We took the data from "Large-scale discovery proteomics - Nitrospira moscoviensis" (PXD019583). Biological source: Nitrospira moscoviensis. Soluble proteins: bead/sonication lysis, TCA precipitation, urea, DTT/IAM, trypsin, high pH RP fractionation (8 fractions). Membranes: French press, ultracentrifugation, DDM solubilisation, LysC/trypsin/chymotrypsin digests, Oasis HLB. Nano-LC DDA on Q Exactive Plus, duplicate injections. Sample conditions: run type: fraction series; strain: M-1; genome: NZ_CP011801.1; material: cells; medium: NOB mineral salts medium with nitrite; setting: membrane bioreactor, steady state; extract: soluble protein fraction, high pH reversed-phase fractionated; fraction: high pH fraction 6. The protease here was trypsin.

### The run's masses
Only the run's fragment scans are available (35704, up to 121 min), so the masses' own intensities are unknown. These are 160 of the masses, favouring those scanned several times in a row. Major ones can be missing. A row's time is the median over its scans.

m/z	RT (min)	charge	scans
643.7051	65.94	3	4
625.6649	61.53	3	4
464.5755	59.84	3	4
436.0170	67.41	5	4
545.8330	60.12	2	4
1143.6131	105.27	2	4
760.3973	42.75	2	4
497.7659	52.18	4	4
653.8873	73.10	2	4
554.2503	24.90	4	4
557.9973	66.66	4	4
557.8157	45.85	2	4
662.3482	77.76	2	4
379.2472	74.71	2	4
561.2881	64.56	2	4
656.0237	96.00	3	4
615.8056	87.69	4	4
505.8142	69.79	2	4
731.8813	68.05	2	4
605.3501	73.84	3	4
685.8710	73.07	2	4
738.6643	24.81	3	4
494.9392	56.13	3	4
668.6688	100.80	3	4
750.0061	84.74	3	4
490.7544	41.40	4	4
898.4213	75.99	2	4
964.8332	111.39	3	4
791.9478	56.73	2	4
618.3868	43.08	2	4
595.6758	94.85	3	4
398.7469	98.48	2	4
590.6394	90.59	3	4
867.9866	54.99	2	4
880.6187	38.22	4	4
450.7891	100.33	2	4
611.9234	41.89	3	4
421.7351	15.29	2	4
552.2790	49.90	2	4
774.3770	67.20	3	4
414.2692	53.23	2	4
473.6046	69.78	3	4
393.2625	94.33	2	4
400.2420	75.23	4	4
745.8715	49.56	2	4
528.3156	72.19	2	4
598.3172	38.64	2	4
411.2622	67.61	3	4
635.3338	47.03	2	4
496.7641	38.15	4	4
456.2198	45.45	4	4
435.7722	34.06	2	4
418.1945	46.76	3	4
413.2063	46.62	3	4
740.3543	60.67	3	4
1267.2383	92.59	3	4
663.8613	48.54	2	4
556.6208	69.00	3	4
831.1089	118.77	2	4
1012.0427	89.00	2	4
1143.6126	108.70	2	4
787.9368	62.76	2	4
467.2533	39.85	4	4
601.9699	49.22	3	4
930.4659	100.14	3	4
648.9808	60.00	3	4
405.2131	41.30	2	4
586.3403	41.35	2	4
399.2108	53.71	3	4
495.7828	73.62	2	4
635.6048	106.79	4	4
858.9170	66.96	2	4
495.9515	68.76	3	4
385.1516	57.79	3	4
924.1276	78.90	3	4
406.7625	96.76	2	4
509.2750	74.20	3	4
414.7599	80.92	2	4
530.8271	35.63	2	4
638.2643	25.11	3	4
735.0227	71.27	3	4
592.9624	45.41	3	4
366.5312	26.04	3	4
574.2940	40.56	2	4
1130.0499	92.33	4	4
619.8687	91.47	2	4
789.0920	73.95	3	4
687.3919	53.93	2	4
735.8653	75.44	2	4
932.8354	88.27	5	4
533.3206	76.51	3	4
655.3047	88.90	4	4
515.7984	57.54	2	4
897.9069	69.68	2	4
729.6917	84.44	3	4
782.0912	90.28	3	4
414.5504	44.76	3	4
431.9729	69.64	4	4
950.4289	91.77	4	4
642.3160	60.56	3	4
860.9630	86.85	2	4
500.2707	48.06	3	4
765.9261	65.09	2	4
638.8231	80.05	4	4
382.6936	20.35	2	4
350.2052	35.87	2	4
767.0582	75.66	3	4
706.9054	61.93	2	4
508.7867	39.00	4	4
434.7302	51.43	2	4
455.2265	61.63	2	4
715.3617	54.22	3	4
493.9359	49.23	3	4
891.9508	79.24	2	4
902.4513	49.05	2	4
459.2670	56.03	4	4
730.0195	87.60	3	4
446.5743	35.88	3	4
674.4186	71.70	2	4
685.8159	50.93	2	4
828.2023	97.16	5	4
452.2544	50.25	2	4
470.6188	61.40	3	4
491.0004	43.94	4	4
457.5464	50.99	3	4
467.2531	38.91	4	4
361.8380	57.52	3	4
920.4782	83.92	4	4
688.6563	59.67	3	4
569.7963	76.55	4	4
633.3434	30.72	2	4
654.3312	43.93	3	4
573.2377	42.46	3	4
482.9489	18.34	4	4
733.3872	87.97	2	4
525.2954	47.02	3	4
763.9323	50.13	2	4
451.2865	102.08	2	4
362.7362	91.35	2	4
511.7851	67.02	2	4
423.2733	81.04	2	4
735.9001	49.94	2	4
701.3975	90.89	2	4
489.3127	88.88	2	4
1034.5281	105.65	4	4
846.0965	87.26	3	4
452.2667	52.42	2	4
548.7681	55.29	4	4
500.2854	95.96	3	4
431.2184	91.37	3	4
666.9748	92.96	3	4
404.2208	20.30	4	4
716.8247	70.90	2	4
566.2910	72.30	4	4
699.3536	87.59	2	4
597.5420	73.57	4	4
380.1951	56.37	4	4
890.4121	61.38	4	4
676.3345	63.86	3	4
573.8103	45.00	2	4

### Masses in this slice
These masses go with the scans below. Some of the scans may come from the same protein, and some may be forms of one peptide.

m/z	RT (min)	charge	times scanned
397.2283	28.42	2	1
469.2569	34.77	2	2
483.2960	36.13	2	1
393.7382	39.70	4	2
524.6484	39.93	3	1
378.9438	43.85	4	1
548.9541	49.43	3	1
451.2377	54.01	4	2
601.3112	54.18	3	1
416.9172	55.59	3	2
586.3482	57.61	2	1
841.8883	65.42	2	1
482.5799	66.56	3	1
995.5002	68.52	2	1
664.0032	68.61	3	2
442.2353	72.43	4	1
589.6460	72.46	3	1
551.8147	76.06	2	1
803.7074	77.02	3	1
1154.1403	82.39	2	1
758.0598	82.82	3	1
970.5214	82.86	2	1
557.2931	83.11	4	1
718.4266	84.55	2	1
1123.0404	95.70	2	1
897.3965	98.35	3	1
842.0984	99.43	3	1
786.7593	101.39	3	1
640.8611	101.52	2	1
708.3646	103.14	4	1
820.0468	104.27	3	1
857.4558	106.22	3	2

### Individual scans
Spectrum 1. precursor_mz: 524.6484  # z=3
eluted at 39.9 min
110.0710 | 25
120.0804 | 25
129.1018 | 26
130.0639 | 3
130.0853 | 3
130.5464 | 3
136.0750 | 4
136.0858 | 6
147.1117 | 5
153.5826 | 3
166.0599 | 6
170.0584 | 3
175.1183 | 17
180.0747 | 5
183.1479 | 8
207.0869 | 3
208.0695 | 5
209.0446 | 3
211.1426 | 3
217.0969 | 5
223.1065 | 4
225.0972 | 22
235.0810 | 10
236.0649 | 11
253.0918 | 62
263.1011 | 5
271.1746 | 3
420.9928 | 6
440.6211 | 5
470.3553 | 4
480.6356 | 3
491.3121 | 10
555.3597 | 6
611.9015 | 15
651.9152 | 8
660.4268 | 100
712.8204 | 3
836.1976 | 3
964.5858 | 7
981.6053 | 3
Sequences that fit:
- DHPLKPLRVEVLR, probability 90%
From: Zinc metalloprotease (ecfE, A0A0K2GA62)
Ion assignments: 110.0710 is imm. H, 175.1183 is y1, 183.1479 is internal PL-CO, 211.1426 is internal PL, 225.0972 is a2, 235.0810 is b2-H2O, 253.0918 is b2, 271.1746 is y2-NH3, 440.6211 is y11^3, 491.3121 is y8^2, 555.3597 is y9^2, 611.9015 is y10^2, 651.9152 is y11-NH3^2, 660.4268 is y11^2, 964.5858 is y8-NH3

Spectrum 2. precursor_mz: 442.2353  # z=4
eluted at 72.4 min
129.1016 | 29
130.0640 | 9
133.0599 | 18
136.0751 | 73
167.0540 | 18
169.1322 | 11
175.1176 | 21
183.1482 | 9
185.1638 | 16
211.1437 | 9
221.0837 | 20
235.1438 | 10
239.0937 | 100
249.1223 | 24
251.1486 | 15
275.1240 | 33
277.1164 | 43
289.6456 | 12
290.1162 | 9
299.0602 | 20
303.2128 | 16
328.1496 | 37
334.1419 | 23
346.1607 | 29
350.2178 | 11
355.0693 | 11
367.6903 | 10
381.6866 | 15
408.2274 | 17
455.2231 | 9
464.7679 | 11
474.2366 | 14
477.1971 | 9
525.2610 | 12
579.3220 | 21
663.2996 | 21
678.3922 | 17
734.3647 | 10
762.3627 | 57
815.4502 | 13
Sequences that fit:
- FEEAVYVLHVFEKR, probability 99%
From: Phage-related protein (NITMOv2_4365, A0A0K2GIH4)
Ion assignments: 136.0751 is imm. Y, 175.1176 is y1, 249.1223 is a2, 277.1164 is b2, 303.2128 is y2, 350.2178 is internal VLH, 408.2274 is y6^2, 464.7679 is y7^2, 477.1971 is b4, 579.3220 is y4, 678.3922 is y5, 815.4502 is y6

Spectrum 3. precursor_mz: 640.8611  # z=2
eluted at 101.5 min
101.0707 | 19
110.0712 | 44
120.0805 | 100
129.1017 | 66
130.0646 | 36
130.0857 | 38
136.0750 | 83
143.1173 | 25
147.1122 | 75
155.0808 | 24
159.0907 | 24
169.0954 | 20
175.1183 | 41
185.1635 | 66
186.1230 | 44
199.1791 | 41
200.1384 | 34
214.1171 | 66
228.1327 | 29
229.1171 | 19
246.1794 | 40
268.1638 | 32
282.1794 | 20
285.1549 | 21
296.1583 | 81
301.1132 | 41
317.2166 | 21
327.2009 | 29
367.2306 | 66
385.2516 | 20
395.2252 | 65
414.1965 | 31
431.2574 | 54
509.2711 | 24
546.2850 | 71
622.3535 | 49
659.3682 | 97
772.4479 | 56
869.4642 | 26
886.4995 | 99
Sequences that fit:
- (pyro)-QALVNLLDNAVK, probability 99%
From: histidine kinase (NITMOv2_1523, A0A0K2GAI2)
Ion assignments: 101.0707 is imm. Q, 129.1017 is y1-H2O, 130.0857 is y1-NH3, 147.1122 is y1, 155.0808 is a2, 186.1230 is internal VN-CO, 200.1384 is internal NL-CO, 214.1171 is internal VN, 228.1327 is internal NL, 229.1171 is internal LD, 246.1794 is y2, 268.1638 is a3, 285.1549 is internal NAV, 296.1583 is b3, 301.1132 is internal DNA, 317.2166 is y3, 327.2009 is internal LVN, 367.2306 is a4, 395.2252 is b4, 414.1965 is internal LDNA, 431.2574 is y4, 509.2711 is b5, 546.2850 is y5, 622.3535 is b6, 659.3682 is y6, 772.4479 is y7, 869.4642 is y8-NH3, 886.4995 is y8

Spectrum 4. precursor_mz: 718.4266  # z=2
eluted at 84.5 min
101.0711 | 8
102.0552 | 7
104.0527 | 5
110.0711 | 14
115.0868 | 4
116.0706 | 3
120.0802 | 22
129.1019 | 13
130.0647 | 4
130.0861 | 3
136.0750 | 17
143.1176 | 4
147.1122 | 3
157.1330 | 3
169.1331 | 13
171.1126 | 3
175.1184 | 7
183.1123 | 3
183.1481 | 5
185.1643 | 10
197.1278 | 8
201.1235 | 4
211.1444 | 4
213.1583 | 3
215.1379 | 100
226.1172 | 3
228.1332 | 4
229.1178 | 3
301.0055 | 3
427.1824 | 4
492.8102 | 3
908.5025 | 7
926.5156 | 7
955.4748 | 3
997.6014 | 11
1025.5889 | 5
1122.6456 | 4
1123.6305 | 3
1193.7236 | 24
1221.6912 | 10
Sequences that fit:
- LIRDLVESVPVPV, probability 90%
From: AAA+ ATPase domain-containing protein (NITMOv2_0260, A0A0K2G752)
Ion assignments: 102.0552 is imm. E, 197.1278 is y2-H2O, 215.1379 is y2, 908.5025 is b8-H2O, 926.5156 is b8, 997.6014 is a9, 1025.5889 is b9, 1122.6456 is b10

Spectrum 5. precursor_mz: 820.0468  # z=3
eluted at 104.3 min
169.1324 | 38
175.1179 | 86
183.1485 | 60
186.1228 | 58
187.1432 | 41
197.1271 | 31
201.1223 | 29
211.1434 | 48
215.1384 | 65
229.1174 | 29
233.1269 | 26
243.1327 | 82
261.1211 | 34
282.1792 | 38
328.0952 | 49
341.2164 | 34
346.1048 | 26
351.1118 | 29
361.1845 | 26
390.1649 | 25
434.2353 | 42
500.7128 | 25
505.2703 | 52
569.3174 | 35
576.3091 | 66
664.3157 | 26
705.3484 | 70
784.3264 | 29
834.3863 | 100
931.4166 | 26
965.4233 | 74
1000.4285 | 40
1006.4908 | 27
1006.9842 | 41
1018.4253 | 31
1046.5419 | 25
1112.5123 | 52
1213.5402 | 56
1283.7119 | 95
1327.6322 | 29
Sequences that fit:
- MPPQDSQFSLLTFMEEAATSAR as its M+1 isotope, probability 99%
From: General secretion pathway protein M (NITMOv2_2114, A0A0K2GC43)
Ion assignments: 175.1179 is y1, 187.1432 is internal LT-CO, 197.1271 is internal LT-H2O, 201.1223 is internal SL, 215.1384 is internal LT, 434.2353 is y4, 505.2703 is y5, 576.3091 is y6, 705.3484 is y7, 784.3264 is b7, 834.3863 is y8, 965.4233 is y9, 1000.4285 is b9-H2O, 1018.4253 is b9, 1112.5123 is y10, 1213.5402 is y11, 1327.6322 is b12-H2O

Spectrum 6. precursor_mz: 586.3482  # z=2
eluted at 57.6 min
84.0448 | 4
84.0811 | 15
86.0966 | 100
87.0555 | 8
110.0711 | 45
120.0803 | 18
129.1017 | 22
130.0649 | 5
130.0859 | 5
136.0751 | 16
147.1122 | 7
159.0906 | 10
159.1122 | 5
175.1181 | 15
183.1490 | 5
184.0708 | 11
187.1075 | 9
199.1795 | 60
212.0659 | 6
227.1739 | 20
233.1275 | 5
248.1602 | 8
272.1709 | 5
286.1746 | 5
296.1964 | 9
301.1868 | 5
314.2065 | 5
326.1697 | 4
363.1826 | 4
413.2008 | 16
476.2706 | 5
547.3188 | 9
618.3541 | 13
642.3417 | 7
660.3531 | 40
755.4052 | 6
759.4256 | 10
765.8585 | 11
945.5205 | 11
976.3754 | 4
Sequences that fit:
- IISVVPSLDTK, probability 99%
From: Putative thiol peroxidase (Modular protein) (NITMOv2_1093, A0A0K2G9J1)
Ion assignments: 84.0811 is imm. K-NH3, 86.0966 is imm. L/I, 129.1017 is y1-H2O, 130.0859 is y1-NH3, 147.1122 is y1, 159.1122 is internal SV-CO, 187.1075 is internal SV, 199.1795 is a2, 227.1739 is b2, 248.1602 is y2, 286.1746 is internal SVV, 296.1964 is b3-H2O, 314.2065 is b3, 363.1826 is y3, 413.2008 is internal PSLD, 476.2706 is y4, 642.3417 is y6-H2O, 660.3531 is y6, 759.4256 is y7, 945.5205 is y9

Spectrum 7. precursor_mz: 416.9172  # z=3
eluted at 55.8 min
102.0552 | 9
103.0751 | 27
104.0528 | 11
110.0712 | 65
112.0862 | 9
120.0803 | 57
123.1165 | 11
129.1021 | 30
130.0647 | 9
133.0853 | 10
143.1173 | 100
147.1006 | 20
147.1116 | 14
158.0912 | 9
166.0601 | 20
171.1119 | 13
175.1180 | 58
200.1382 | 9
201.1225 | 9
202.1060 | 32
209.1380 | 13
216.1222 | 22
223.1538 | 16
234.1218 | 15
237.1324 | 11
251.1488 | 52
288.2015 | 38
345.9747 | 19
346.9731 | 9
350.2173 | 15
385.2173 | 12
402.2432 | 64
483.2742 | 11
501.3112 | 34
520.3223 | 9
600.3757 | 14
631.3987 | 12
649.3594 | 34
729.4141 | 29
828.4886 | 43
Sequences that fit:
- GLLHVEVVNLR, probability 99%
From: tRNA (guanine-N(1)-)-methyltransferase (trmD, A0A0K2GH73)
Ion assignments: 102.0552 is imm. E, 110.0712 is imm. H, 112.0862 is imm. R-NH3, 143.1173 is a2, 158.0912 is y1-NH3, 171.1119 is b2, 175.1180 is y1, 209.1380 is internal HV-CO, 223.1538 is internal LH-CO, 237.1324 is internal HV, 251.1488 is internal LH, 288.2015 is y2, 350.2173 is internal LHV, 385.2173 is y3-NH3, 402.2432 is y3, 483.2742 is y8^2, 501.3112 is y4, 520.3223 is b5, 600.3757 is y5, 649.3594 is b6, 729.4141 is y6, 828.4886 is y7

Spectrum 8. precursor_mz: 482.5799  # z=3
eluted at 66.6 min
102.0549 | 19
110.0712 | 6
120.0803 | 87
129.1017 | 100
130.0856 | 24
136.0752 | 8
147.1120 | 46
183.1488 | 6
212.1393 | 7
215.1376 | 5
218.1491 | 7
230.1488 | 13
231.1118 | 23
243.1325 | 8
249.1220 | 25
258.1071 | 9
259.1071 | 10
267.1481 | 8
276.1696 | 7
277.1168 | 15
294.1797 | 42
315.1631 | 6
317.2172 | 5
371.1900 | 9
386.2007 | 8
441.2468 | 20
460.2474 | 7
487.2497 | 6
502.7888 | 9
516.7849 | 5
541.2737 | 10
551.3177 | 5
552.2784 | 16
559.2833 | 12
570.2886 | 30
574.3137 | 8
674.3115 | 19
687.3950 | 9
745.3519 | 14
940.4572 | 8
Sequences that fit:
- EFTKADAIEFFK, probability 90%
From: Threonine--tRNA ligase (thrS, A0A0K2G831)
Ion assignments: 102.0549 is a1, 120.0803 is imm. F, 129.1017 is y1-H2O, 130.0856 is y1-NH3, 147.1120 is y1, 212.1393 is internal TK-H2O, 215.1376 is internal IE-CO, 230.1488 is internal TK, 243.1325 is internal IE, 249.1220 is a2, 258.1071 is internal ADA, 259.1071 is b2-H2O, 276.1696 is y2-H2O, 277.1168 is b2, 294.1797 is y2, 315.1631 is internal KAD, 371.1900 is internal ADAI, 386.2007 is internal KADA, 441.2468 is y3, 552.2784 is y4-H2O, 559.2833 is b5-H2O, 570.2886 is y4, 674.3115 is b6-H2O, 745.3519 is b7-H2O

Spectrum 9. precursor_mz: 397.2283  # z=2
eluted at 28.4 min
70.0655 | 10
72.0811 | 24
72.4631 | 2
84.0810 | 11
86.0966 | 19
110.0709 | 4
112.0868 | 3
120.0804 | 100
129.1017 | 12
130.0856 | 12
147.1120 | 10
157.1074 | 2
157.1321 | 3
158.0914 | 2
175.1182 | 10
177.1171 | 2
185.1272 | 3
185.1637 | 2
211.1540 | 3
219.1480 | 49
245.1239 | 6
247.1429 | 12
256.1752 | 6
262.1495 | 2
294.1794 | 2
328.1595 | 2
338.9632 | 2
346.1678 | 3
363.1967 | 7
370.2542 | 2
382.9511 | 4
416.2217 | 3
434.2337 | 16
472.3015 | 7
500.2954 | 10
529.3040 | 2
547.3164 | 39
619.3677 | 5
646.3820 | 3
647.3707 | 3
Sequences that fit:
- FVLATSR, probability 90%
From: Sulfatase-modifying factor enzyme-like domain-containing protein (NITMOv2_4541, A0A0K2GJ04)
Ion assignments: 72.0811 is imm. V, 86.0966 is imm. L/I, 112.0868 is imm. R-NH3, 120.0804 is imm. F, 157.1074 is y1-H2O, 157.1321 is internal LA-CO, 158.0914 is y1-NH3, 175.1182 is y1, 185.1272 is internal LA, 219.1480 is a2, 245.1239 is y2-NH3, 247.1429 is b2, 262.1495 is y2, 346.1678 is y3-NH3, 363.1967 is y3, 416.2217 is y4-H2O, 434.2337 is y4, 529.3040 is y5-H2O, 547.3164 is y5, 646.3820 is y6

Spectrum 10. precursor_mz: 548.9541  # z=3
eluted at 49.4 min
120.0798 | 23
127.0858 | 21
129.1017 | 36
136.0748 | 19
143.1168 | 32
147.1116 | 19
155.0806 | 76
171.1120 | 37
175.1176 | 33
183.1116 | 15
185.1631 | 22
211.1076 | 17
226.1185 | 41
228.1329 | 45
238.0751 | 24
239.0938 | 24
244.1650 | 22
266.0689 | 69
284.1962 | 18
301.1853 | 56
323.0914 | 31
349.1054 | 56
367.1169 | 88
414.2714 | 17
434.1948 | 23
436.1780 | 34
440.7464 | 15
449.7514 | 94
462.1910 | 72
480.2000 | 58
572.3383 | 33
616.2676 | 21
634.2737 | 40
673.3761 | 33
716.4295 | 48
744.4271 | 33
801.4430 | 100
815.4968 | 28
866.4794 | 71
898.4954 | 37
Sequences that fit: not identified

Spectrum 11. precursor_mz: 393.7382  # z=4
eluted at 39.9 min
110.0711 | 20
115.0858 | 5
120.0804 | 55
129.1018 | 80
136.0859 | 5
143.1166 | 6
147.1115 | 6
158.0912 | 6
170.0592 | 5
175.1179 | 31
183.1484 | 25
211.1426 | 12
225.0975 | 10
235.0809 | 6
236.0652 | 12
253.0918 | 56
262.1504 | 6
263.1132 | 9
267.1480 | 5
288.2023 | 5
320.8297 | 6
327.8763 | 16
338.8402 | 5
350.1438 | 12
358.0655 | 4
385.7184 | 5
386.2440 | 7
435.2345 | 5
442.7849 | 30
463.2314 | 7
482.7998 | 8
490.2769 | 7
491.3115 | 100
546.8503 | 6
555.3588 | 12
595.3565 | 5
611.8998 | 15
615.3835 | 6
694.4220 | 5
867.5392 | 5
Same neutral mass as scan 1, in a different charge state and at about the same time. Shared peaks include scan 1's b2, y1, y8^2, y9^2 and y10^2.
Sequences that fit:
- DHPLKPLRVEVLR, probability 99%
From: Zinc metalloprotease (ecfE, A0A0K2GA62)
Ion assignments: 110.0711 is imm. H, 158.0912 is y1-NH3, 175.1179 is y1, 183.1484 is internal PL-CO, 211.1426 is internal PL, 225.0975 is a2, 235.0809 is b2-H2O, 253.0918 is b2, 288.2023 is y2, 327.8763 is y8^3, 350.1438 is b3, 386.2440 is y6^2, 435.2345 is a4, 442.7849 is y7^2, 463.2314 is b4, 482.7998 is y8-NH3^2, 491.3115 is y8^2, 546.8503 is y9-NH3^2, 555.3588 is y9^2, 595.3565 is internal PLRVE, 611.8998 is y10^2, 615.3835 is y5, 694.4220 is internal PLRVEV, 867.5392 is y7-NH3

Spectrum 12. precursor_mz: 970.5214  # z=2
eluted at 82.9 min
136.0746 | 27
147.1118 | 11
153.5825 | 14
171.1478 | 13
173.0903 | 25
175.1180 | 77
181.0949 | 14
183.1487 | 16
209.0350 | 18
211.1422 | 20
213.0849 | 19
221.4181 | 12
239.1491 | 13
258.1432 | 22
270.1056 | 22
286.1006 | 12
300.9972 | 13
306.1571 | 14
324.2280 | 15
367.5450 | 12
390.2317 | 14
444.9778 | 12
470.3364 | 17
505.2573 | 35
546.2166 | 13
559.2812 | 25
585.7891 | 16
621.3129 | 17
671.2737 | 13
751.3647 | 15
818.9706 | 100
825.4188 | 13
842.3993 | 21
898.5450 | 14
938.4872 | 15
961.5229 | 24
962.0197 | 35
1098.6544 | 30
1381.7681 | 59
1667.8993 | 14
Sequences that fit:
- SSEVRPGETVGAALAALGVR, probability 90%
From: Threonine--tRNA ligase (thrS, A0A0K2G831)
Ion assignments: 175.1180 is y1, 258.1432 is internal TVG, 286.1006 is b3-H2O, 559.2812 is b5, 585.7891 is b12^2, 621.3129 is b13^2, 818.9706 is y17^2, 825.4188 is b18-NH3^2, 842.3993 is b8, 898.5450 is y10, 961.5229 is parent-H2O^2, 962.0197 is parent-NH3^2, 1098.6544 is y12, 1381.7681 is y15

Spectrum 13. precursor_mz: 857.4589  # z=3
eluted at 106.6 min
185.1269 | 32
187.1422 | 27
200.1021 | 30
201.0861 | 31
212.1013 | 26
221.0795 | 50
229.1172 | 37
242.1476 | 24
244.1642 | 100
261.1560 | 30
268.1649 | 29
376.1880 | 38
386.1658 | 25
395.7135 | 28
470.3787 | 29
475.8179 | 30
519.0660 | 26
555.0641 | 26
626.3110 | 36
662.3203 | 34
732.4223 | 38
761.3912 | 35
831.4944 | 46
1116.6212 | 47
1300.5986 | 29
Sequences that fit: unidentified

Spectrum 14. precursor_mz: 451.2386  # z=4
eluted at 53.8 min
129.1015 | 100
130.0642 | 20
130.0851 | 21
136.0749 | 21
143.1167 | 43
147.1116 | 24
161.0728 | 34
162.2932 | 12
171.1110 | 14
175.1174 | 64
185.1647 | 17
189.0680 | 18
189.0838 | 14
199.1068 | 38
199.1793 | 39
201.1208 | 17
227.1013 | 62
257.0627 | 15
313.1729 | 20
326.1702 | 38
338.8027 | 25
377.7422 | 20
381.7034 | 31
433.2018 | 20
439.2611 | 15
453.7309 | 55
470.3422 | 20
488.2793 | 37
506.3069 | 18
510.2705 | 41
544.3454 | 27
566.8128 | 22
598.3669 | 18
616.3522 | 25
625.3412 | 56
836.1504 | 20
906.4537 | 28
Sequences that fit:
- GMGVPEVLLSGHHEAIR, probability 99%
From: tRNA (guanine-N(1)-)-methyltransferase (trmD, A0A0K2GH73)
Ion assignments: 161.0728 is a2, 175.1174 is y1, 189.0680 is b2, 313.1729 is y5^2, 326.1702 is internal VPE, 381.7034 is y6^2, 453.7309 is y8^2, 488.2793 is y4, 510.2705 is y9^2, 566.8128 is y10^2, 616.3522 is y11^2, 625.3412 is y5, 906.4537 is y8

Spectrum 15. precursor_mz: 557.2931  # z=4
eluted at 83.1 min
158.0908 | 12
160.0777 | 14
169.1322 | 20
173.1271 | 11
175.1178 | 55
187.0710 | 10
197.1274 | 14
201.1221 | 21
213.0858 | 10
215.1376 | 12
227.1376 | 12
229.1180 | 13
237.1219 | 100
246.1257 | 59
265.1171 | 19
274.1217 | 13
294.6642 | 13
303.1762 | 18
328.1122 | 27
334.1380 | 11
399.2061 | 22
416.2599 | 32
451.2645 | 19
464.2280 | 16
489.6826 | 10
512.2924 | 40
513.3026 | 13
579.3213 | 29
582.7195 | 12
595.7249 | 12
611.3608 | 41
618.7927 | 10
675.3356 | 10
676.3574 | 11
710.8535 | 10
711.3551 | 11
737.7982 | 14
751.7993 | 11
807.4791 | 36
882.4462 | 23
Sequences that fit:
- TYC(cam)LPDDIKELAPVVLSHR, probability 90%
From: AAA+ ATPase domain-containing protein (NITMOv2_0260, A0A0K2G752)
Ion assignments: 158.0908 is y1-NH3, 175.1178 is y1, 237.1219 is a2, 265.1171 is b2, 328.1122 is internal PDD, 399.2061 is y3, 512.2924 is y4, 611.3608 is y5, 807.4791 is y7

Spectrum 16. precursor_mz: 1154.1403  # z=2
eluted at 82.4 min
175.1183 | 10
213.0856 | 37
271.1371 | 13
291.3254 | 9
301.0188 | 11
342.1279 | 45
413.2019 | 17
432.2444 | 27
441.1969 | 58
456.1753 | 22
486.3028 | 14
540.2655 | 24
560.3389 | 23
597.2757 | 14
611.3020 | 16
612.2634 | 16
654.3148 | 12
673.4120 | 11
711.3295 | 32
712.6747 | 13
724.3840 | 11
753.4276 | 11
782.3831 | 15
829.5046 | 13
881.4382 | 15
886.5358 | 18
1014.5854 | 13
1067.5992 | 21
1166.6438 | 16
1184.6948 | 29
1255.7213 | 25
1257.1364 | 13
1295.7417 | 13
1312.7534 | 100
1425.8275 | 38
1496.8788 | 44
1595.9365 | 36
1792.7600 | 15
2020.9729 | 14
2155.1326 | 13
Sequences that fit: none found

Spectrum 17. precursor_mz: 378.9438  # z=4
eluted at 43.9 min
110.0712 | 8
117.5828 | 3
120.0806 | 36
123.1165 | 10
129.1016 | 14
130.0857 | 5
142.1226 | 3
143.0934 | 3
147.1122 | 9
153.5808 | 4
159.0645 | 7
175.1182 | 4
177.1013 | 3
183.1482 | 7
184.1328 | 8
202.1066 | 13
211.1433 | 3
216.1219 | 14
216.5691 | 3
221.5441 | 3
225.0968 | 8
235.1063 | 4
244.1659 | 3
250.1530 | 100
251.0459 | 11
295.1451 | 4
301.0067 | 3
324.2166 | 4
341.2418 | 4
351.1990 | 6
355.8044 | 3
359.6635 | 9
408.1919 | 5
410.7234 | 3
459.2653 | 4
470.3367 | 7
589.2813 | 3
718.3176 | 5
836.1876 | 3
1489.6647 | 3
Sequences that fit:
- SHGIHGEPISFGFK, probability 90%
From: Adenylosuccinate lyase (purB, A0A0K2G9V1)
Ion assignments: 110.0712 is imm. H, 120.0806 is imm. F, 129.1016 is y1-H2O, 130.0857 is y1-NH3, 147.1122 is y1, 225.0968 is b2, 295.1451 is b6^2, 351.1990 is y3, 359.6635 is b7^2, 408.1919 is b8^2, 589.2813 is b6, 718.3176 is b7

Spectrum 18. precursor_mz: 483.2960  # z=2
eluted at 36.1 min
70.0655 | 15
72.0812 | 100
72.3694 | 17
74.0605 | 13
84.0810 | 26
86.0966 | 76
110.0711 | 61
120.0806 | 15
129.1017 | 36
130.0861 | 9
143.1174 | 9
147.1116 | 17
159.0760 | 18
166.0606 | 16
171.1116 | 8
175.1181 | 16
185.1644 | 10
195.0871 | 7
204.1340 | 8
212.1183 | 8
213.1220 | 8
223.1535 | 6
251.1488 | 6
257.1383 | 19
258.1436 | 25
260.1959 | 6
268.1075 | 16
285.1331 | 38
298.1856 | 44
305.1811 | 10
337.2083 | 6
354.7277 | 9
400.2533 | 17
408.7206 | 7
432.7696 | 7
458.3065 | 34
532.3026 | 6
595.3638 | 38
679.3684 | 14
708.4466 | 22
Sequences that fit:
- TGVLHGLLR, probability 99%
From: Threonine--tRNA ligase (thrS, A0A0K2G831)
Ion assignments: 72.0812 is imm. V, 74.0605 is a1, 86.0966 is imm. L/I, 110.0711 is imm. H, 143.1174 is internal GL-CO, 159.0760 is b2, 171.1116 is internal GL, 175.1181 is y1, 195.0871 is internal HG, 223.1535 is internal LH-CO, 251.1488 is internal LH, 258.1436 is b3, 298.1856 is y5^2, 354.7277 is y6^2, 432.7696 is y8^2, 458.3065 is y4, 595.3638 is y5, 708.4466 is y6

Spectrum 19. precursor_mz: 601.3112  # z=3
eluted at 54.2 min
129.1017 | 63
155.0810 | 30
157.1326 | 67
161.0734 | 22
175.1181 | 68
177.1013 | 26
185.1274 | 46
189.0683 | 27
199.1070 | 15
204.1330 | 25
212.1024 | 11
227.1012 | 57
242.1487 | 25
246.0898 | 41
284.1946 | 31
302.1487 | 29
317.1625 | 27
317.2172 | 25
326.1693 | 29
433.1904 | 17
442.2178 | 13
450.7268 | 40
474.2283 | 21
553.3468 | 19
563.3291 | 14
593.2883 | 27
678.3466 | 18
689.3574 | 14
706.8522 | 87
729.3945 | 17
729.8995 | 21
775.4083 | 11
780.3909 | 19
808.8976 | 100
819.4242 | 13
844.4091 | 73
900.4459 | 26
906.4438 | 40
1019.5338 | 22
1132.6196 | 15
Same neutral mass as scan 14, in a different charge state and at about the same time. The peaks in common include scan 14's b2, y1 and y8.
Sequences that fit:
- GMGVPEVLLSGHHEAIR, probability 90%
- LAGFGGLGQRPNPMTER as its M+1 isotope, probability 5%
From: tRNA (guanine-N(1)-)-methyltransferase (trmD, A0A0K2GH73)
Ion assignments (best match): 161.0734 is a2, 175.1181 is y1, 189.0683 is b2, 246.0898 is b3, 326.1693 is internal VPE, 729.3945 is y13^2, 729.8995 is y13^2 iso1, 819.4242 is y7, 906.4438 is y8, 1019.5338 is y9, 1132.6196 is y10

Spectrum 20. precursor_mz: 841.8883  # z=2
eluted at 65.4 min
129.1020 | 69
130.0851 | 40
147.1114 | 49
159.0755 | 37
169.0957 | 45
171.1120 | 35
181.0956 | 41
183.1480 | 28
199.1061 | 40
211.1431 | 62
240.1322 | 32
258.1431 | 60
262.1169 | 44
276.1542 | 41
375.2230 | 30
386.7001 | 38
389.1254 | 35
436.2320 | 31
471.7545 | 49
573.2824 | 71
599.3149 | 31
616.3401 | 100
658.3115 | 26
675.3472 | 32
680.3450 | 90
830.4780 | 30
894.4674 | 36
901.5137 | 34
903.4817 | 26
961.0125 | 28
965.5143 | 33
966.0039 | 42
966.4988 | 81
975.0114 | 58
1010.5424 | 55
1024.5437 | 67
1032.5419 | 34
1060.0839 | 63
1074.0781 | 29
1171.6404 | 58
Sequences that fit:
- GTDDPTMATLPFM(ox)AAK, probability 90%
From: Uncharacterized protein (NITMOv2_3952, A0A0K2GI95)
Ion assignments: 129.1020 is y1-H2O, 130.0851 is y1-NH3, 147.1114 is y1, 159.0755 is b2, 389.1254 is b4, 599.3149 is y11^2, 616.3401 is y6-CH4SO, 680.3450 is y6, 830.4780 is y8-CH4SO, 894.4674 is y8, 901.5137 is y9-CH4SO, 965.5143 is y9, 1032.5419 is y10-CH4SO

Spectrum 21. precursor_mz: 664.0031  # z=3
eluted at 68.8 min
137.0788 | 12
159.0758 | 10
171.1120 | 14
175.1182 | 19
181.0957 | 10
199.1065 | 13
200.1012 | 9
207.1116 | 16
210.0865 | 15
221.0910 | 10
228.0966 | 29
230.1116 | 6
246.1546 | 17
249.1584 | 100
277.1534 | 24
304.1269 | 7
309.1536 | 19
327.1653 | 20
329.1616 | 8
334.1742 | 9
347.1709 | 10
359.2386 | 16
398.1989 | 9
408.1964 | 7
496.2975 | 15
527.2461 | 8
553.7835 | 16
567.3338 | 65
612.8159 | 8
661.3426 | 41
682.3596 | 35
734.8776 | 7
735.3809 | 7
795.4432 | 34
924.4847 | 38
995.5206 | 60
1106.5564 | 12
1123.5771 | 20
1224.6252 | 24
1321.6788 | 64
Sequences that fit:
- IYGTSFPTQAELDAHLAR, probability 99%
From: Threonine--tRNA ligase (thrS, A0A0K2G831)
Ion assignments: 159.0758 is internal GT, 171.1120 is internal PT-CO, 175.1182 is y1, 181.0957 is internal PT-H2O, 199.1065 is internal PT, 200.1012 is internal QA, 221.0910 is internal YG, 230.1116 is internal TQ, 246.1546 is y2, 249.1584 is a2, 277.1534 is b2, 309.1536 is internal PTQ-H2O, 327.1653 is internal PTQ, 334.1742 is b3, 359.2386 is y3, 398.1989 is internal PTQA, 496.2975 is y4, 527.2461 is internal PTQAE, 553.7835 is y10-NH3^2, 567.3338 is y5, 612.8159 is y11^2, 661.3426 is y12^2, 682.3596 is y6, 734.8776 is y13^2, 735.3809 is y13^2 iso1, 795.4432 is y7, 924.4847 is y8, 995.5206 is y9, 1106.5564 is y10-NH3, 1123.5771 is y10, 1224.6252 is y11, 1321.6788 is y12

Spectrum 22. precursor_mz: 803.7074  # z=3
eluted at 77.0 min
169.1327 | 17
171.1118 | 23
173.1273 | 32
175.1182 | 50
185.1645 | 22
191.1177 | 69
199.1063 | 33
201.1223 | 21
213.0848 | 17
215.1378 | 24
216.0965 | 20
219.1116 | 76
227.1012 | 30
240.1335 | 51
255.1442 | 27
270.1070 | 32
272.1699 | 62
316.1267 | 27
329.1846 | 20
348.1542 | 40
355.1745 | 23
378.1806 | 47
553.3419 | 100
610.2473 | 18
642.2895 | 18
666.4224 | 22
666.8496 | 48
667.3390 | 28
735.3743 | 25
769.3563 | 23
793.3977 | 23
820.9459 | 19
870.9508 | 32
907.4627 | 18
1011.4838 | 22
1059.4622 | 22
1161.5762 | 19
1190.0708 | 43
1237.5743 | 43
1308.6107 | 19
Sequences that fit:
- LSGAMGTFAHQAPEIEEYVC(cam)AK, probability 90%
From: Adenylosuccinate lyase (purB, A0A0K2G9V1)
Ion assignments: 173.1273 is a2, 201.1223 is b2, 216.0965 is internal SGA, 240.1335 is b3-H2O, 329.1846 is b4, 378.1806 is y3, 769.3563 is y6, 1011.4838 is y8, 1237.5743 is y10, 1308.6107 is y11

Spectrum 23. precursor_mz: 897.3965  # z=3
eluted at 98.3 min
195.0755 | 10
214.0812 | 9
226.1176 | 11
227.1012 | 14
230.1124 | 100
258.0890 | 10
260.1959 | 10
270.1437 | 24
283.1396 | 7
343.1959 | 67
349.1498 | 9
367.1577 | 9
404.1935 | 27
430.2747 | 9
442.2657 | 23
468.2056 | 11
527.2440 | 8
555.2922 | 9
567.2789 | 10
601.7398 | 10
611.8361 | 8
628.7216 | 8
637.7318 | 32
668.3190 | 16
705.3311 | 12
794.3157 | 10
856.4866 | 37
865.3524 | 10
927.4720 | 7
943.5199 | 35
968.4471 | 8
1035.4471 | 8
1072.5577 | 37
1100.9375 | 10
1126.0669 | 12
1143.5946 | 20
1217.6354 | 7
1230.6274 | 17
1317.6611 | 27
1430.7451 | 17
Sequences that fit: unknown

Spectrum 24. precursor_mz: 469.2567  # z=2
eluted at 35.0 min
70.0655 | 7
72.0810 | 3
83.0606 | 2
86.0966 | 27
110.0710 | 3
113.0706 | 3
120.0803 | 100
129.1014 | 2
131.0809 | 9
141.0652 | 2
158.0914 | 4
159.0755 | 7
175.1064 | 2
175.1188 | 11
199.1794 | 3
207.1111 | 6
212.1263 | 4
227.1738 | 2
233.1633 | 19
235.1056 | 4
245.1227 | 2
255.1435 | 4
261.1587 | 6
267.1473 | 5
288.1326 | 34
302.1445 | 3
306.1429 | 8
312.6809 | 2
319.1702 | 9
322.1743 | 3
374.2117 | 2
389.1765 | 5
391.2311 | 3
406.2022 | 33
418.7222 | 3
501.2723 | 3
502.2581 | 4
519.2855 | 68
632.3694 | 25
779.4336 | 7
Sequences that fit:
- ASFIISGSR, probability 99%
From: Uncharacterized protein (NITMOv2_3952, A0A0K2GI95)
Ion assignments: 86.0966 is imm. L/I, 120.0803 is imm. F, 131.0809 is a2, 141.0652 is b2-H2O, 158.0914 is y1-NH3, 159.0755 is b2, 175.1188 is y1, 199.1794 is internal II-CO, 207.1111 is internal SF-CO, 227.1738 is internal II, 233.1633 is internal FI-CO, 235.1056 is internal SF, 245.1227 is y2-NH3, 261.1587 is internal FI, 288.1326 is b3-H2O, 302.1445 is y3-NH3, 306.1429 is b3, 319.1702 is y3, 389.1765 is y4-NH3, 406.2022 is y4, 501.2723 is y5-H2O, 502.2581 is y5-NH3, 519.2855 is y5, 632.3694 is y6, 779.4336 is y7

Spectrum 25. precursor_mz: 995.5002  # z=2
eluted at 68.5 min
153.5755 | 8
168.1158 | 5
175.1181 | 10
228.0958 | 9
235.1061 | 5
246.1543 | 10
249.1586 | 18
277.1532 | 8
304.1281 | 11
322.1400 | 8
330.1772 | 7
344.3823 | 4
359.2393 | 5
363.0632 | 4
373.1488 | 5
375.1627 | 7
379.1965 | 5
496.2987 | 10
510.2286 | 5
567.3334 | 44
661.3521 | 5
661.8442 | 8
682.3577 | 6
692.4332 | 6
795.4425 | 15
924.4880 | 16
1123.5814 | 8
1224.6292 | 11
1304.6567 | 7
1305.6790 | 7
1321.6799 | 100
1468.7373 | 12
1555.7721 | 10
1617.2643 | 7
The same neutral mass as scan 21, in a different charge state and at about the same time. Recurring here: scan 21's y5, y6, y7, y8, y10, y11, y12 and y12^2.
Sequences that fit:
- IYGTSFPTQAELDAHLAR, probability 99%
From: Threonine--tRNA ligase (thrS, A0A0K2G831)
Ion assignments: 175.1181 is y1, 235.1061 is internal SF, 246.1543 is y2, 249.1586 is a2, 277.1532 is b2, 304.1281 is internal YGT-H2O, 322.1400 is internal YGT, 359.2393 is y3, 496.2987 is y4, 567.3334 is y5, 661.3521 is y12^2, 682.3577 is y6, 795.4425 is y7, 924.4880 is y8, 1123.5814 is y10, 1224.6292 is y11, 1304.6567 is y12-NH3, 1321.6799 is y12, 1468.7373 is y13, 1555.7721 is y14

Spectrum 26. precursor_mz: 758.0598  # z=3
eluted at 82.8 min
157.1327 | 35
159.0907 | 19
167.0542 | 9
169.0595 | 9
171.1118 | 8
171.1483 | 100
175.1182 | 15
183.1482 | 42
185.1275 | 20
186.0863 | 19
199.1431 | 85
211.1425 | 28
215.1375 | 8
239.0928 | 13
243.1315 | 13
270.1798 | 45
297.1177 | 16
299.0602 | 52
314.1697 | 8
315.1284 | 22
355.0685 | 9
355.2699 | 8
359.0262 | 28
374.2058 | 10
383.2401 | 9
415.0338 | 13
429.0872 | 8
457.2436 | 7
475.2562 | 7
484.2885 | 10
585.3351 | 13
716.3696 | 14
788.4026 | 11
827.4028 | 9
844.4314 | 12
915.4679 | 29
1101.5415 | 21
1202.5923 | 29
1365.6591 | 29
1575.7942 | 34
Sequences that fit:
- VVAIEGQPIYTWAQMTTHVK, probability 99%
From: Zinc metalloprotease (ecfE, A0A0K2GA62)
Ion assignments: 157.1327 is internal AI-CO, 159.0907 is imm. W, 171.1118 is internal VA, 171.1483 is a2, 183.1482 is internal PI-CO, 185.1275 is internal AI, 186.0863 is internal GQ, 199.1431 is b2, 211.1425 is internal PI, 215.1375 is internal IE-CO, 243.1315 is internal IE, 270.1798 is b3, 297.1177 is internal EGQ-H2O, 314.1697 is internal AIE, 315.1284 is internal EGQ, 374.2058 is internal PIY, 383.2401 is y3, 475.2562 is internal PIYT, 484.2885 is y4, 585.3351 is y5, 716.3696 is y6, 788.4026 is y13^2, 827.4028 is y7-NH3, 844.4314 is y7, 915.4679 is y8, 1101.5415 is y9, 1202.5923 is y10, 1365.6591 is y11, 1575.7942 is y13

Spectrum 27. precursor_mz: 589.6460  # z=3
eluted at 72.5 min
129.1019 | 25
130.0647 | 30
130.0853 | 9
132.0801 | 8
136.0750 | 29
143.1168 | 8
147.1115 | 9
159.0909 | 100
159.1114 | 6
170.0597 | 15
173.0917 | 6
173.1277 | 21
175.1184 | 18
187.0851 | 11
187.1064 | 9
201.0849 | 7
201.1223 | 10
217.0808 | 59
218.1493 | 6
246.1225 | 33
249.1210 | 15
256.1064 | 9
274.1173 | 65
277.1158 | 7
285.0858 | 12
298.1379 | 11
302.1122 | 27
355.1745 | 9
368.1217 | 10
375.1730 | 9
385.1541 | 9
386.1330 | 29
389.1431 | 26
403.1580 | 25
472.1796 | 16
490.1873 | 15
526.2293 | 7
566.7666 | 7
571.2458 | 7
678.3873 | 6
Sequences that fit:
- FEEAVYVLHVFEKR as its M+1 isotope, probability 25%
From: Phage-related protein (NITMOv2_4365, A0A0K2GIH4), if the peptide is right
Ion assignments: 136.0750 is imm. Y, 175.1184 is y1, 249.1210 is a2, 277.1158 is b2, 678.3873 is y5

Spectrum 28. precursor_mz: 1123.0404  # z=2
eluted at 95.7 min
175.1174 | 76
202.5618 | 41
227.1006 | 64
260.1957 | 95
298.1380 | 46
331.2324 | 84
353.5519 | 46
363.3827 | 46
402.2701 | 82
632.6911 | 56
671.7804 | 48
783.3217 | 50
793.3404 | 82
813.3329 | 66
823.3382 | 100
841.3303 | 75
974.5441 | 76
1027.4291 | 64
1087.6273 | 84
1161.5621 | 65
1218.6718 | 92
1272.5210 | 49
Sequences that fit:
- ESVGSDEHWMLATSALEAALK, probability 90%
From: Threonine--tRNA ligase (thrS, A0A0K2G831)
Ion assignments: 260.1957 is y2, 298.1380 is b3-H2O, 331.2324 is y3, 402.2701 is y4, 671.7804 is b12^2, 813.3329 is a8, 841.3303 is b8, 974.5441 is y10, 1087.6273 is y11, 1218.6718 is y12

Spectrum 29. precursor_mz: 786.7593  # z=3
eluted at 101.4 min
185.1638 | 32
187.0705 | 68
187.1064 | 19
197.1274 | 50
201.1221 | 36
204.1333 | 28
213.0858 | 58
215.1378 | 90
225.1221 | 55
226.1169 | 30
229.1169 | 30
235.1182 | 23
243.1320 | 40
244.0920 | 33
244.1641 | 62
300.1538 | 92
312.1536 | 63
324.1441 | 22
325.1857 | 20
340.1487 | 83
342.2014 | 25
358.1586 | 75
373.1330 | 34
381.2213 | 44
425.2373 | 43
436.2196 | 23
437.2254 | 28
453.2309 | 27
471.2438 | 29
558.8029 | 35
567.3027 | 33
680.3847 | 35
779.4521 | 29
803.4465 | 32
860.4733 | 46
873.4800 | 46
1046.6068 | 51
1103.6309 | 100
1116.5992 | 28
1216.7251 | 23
Sequences that fit:
- ELDLISVQDEIGPGLVLWHPK, probability 99%
From: Threonine--tRNA ligase (thrS, A0A0K2G831)
Ion assignments: 187.1064 is internal SV, 201.1221 is internal IS, 215.1378 is a2, 225.1221 is b2-H2O, 229.1169 is internal LD, 235.1182 is internal HP, 243.1320 is b2, 244.0920 is internal QD, 244.1641 is y2, 300.1538 is internal EIG, 324.1441 is internal WH, 325.1857 is internal IGPG, 340.1487 is b3-H2O, 342.2014 is internal LDL, 358.1586 is b3, 373.1330 is internal QDE, 381.2213 is y3, 437.2254 is internal LWH, 453.2309 is b4-H2O, 471.2438 is b4, 567.3027 is y4, 680.3847 is y5, 779.4521 is y6, 1046.6068 is y9, 1103.6309 is y10, 1216.7251 is y11

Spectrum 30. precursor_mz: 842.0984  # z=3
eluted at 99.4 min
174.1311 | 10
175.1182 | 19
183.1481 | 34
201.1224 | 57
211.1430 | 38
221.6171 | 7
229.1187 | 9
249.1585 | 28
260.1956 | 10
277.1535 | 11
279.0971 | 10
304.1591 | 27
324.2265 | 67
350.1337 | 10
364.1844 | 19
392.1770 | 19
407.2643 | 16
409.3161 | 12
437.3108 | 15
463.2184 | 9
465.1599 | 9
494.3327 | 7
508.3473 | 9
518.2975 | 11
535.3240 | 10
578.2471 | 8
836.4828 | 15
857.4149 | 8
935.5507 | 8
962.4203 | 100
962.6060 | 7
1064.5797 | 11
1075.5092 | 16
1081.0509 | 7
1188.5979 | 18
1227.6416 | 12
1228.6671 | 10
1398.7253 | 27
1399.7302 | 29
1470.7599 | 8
Sequences that fit:
- TVYLDAYDIDKYEVTTVQFLK, probability 99%
From: Sulfatase-modifying factor enzyme-like domain-containing protein (NITMOv2_4541, A0A0K2GJ04)
Ion assignments: 201.1224 is b2, 260.1956 is y2, 350.1337 is internal DAY, 364.1844 is b3, 392.1770 is internal YLD, 407.2643 is y3, 463.2184 is internal YLDA, 465.1599 is internal DAYD, 518.2975 is y4-NH3, 535.3240 is y4, 836.4828 is y7, 935.5507 is y8, 1081.0509 is y18^2
Probably mixed in: AVIPILIPMISDDER (2+, m/z 841.46): 175.1182 is y1, 304.1591 is y2, 494.3327 is b5, 962.4203 is y8, 1075.5092 is y9, 1398.7253 is y12

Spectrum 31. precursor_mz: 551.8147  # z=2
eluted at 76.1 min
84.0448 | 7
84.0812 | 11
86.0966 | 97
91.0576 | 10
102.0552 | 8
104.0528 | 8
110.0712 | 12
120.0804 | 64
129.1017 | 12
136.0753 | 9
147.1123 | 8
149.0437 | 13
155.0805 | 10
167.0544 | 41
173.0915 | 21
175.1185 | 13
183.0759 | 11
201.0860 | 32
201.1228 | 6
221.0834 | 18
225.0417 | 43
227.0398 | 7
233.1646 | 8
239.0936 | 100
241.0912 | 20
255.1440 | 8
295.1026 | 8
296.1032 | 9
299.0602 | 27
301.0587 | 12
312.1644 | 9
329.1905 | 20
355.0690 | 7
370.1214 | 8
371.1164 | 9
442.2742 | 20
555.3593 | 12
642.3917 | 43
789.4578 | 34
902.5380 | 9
Sequences that fit:
- EALFSILGPR, probability 99%
From: Putative Ribosomal RNA small subunit methyltransferase D (NITMOv2_2053, A0A0K2GBZ6)
Ion assignments: 84.0448 is imm. E-H2O, 86.0966 is imm. L/I, 102.0552 is a1, 120.0804 is imm. F, 155.0805 is internal GP, 173.0915 is a2, 175.1185 is y1, 183.0759 is b2-H2O, 201.0860 is b2, 201.1228 is internal SI, 255.1440 is y2-NH3, 312.1644 is y3-NH3, 329.1905 is y3, 442.2742 is y4, 555.3593 is y5, 642.3917 is y6, 789.4578 is y7, 902.5380 is y8

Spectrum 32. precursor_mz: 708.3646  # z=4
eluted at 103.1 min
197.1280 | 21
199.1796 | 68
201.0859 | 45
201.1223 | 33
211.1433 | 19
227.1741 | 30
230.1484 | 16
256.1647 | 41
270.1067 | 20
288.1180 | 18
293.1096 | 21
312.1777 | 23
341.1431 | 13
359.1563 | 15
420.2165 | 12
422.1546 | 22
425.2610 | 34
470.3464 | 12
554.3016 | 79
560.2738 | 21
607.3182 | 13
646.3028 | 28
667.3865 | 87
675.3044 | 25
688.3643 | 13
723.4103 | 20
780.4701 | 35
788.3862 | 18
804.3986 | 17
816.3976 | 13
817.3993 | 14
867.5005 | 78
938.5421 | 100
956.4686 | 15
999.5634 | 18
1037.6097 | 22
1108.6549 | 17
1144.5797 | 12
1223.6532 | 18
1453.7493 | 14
Sequences that fit:
- LAAESAYEEIATKTEDAVASLIEIHR, probability 99%
From: histidine kinase (NITMOv2_1523, A0A0K2GAI2)
Ion assignments: 199.1796 is internal LI-CO, 201.0859 is internal AE, 201.1223 is internal SL, 227.1741 is internal LI, 230.1484 is internal TK, 256.1647 is b3, 270.1067 is internal AES-H2O, 288.1180 is internal AES, 293.1096 is internal YE, 312.1777 is y2, 359.1563 is internal AAES, 422.1546 is internal YEE, 425.2610 is y3, 554.3016 is y4, 667.3865 is y5, 780.4701 is y6, 804.3986 is b15^2, 867.5005 is y7, 938.5421 is y8, 1037.6097 is y9, 1108.6549 is y10, 1144.5797 is y20^2, 1223.6532 is y11, 1453.7493 is y13

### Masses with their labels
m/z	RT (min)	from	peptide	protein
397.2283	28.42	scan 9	FVLATSR	Sulfatase-modifying factor enzyme-like domain-containing protein (A0A0K2GJ04)
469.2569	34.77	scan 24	ASFIISGSR	Uncharacterized protein (A0A0K2GI95)
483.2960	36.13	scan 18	TGVLHGLLR	thrS
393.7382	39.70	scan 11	DHPLKPLRVEVLR	ecfE
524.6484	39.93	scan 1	DHPLKPLRVEVLR	ecfE
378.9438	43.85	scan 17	SHGIHGEPISFGFK	purB
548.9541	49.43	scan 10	not assigned	-
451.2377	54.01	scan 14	GMGVPEVLLSGHHEAIR	trmD
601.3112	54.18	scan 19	GMGVPEVLLSGHHEAIR	trmD
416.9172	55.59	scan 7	GLLHVEVVNLR	trmD
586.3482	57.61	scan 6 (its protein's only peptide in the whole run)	IISVVPSLDTK	Putative thiol peroxidase (Modular protein) (A0A0K2G9J1) (rests on one peptide)
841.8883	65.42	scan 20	GTDDPTMATLPFM(ox)AAK	Uncharacterized protein (A0A0K2GI95)
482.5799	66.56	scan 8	EFTKADAIEFFK	thrS
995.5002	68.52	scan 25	IYGTSFPTQAELDAHLAR	thrS
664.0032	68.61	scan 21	IYGTSFPTQAELDAHLAR	thrS
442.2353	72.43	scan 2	FEEAVYVLHVFEKR	Phage-related protein (A0A0K2GIH4)
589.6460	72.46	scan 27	FEEAVYVLHVFEKR as its M+1 isotope (only a guess)	Phage-related protein (A0A0K2GIH4), if the peptide is right
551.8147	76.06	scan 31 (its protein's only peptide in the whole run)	EALFSILGPR	Putative Ribosomal RNA small subunit methyltransferase D (A0A0K2GBZ6) (rests on one peptide)
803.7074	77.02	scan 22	LSGAMGTFAHQAPEIEEYVC(cam)AK	purB
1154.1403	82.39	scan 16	not assigned	-
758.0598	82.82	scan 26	VVAIEGQPIYTWAQMTTHVK	ecfE
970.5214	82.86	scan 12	SSEVRPGETVGAALAALGVR	thrS
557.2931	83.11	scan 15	TYC(cam)LPDDIKELAPVVLSHR	AAA+ ATPase domain-containing protein (A0A0K2G752)
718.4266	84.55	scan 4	LIRDLVESVPVPV	AAA+ ATPase domain-containing protein (A0A0K2G752)
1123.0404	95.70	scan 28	ESVGSDEHWMLATSALEAALK	thrS
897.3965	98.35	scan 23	not assigned	-
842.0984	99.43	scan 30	TVYLDAYDIDKYEVTTVQFLK	Sulfatase-modifying factor enzyme-like domain-containing protein (A0A0K2GJ04)
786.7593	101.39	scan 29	ELDLISVQDEIGPGLVLWHPK	thrS
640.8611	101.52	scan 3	(pyro)-QALVNLLDNAVK	histidine kinase (A0A0K2GAI2)
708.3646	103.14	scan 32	LAAESAYEEIATKTEDAVASLIEIHR	histidine kinase (A0A0K2GAI2)
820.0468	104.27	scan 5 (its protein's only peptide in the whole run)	MPPQDSQFSLLTFMEEAATSAR as its M+1 isotope	General secretion pathway protein M (A0A0K2GC43) (rests on one peptide)
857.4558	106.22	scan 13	not assigned	-

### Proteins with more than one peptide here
- Scans 1, 11 and 26: 2 peptides of Zinc metalloprotease (ecfE, A0A0K2GA62). These scans cover residues 258-290 of its 463 residues.
- Scans 3 and 32: 2 peptides of histidine kinase (NITMOv2_1523, A0A0K2GAI2). These scans cover residues 164-189 and 408-419 of its 512 residues.
- Scans 4 and 15: 2 peptides of AAA+ ATPase domain-containing protein (NITMOv2_0260, A0A0K2G752). These scans cover residues 263-281 and 301-313 of its 313 residues.
- Scans 7, 14 and 19: 2 peptides of tRNA (guanine-N(1)-)-methyltransferase (trmD, A0A0K2GH73). These scans cover residues 30-40 and 194-210 of its 261 residues.
- Scans 8, 12, 18, 21, 25, 28 and 29: 6 peptides of Threonine--tRNA ligase (thrS, A0A0K2G831). These scans cover residues 10-29, 137-148, 216-233, 248-268, 367-375 and 426-446 of its 643 residues.
- Scans 9 and 30: 2 peptides of Sulfatase-modifying factor enzyme-like domain-containing protein (NITMOv2_4541, A0A0K2GJ04). These scans cover residues 83-110 of its 304 residues.
- Scans 17 and 22: 2 peptides of Adenylosuccinate lyase (purB, A0A0K2G9V1). These scans cover residues 146-159 and 186-207 of its 450 residues.
- Scans 20 and 24: 2 peptides of Uncharacterized protein (NITMOv2_3952, A0A0K2GI95). These scans cover residues 2-26 of its 119 residues.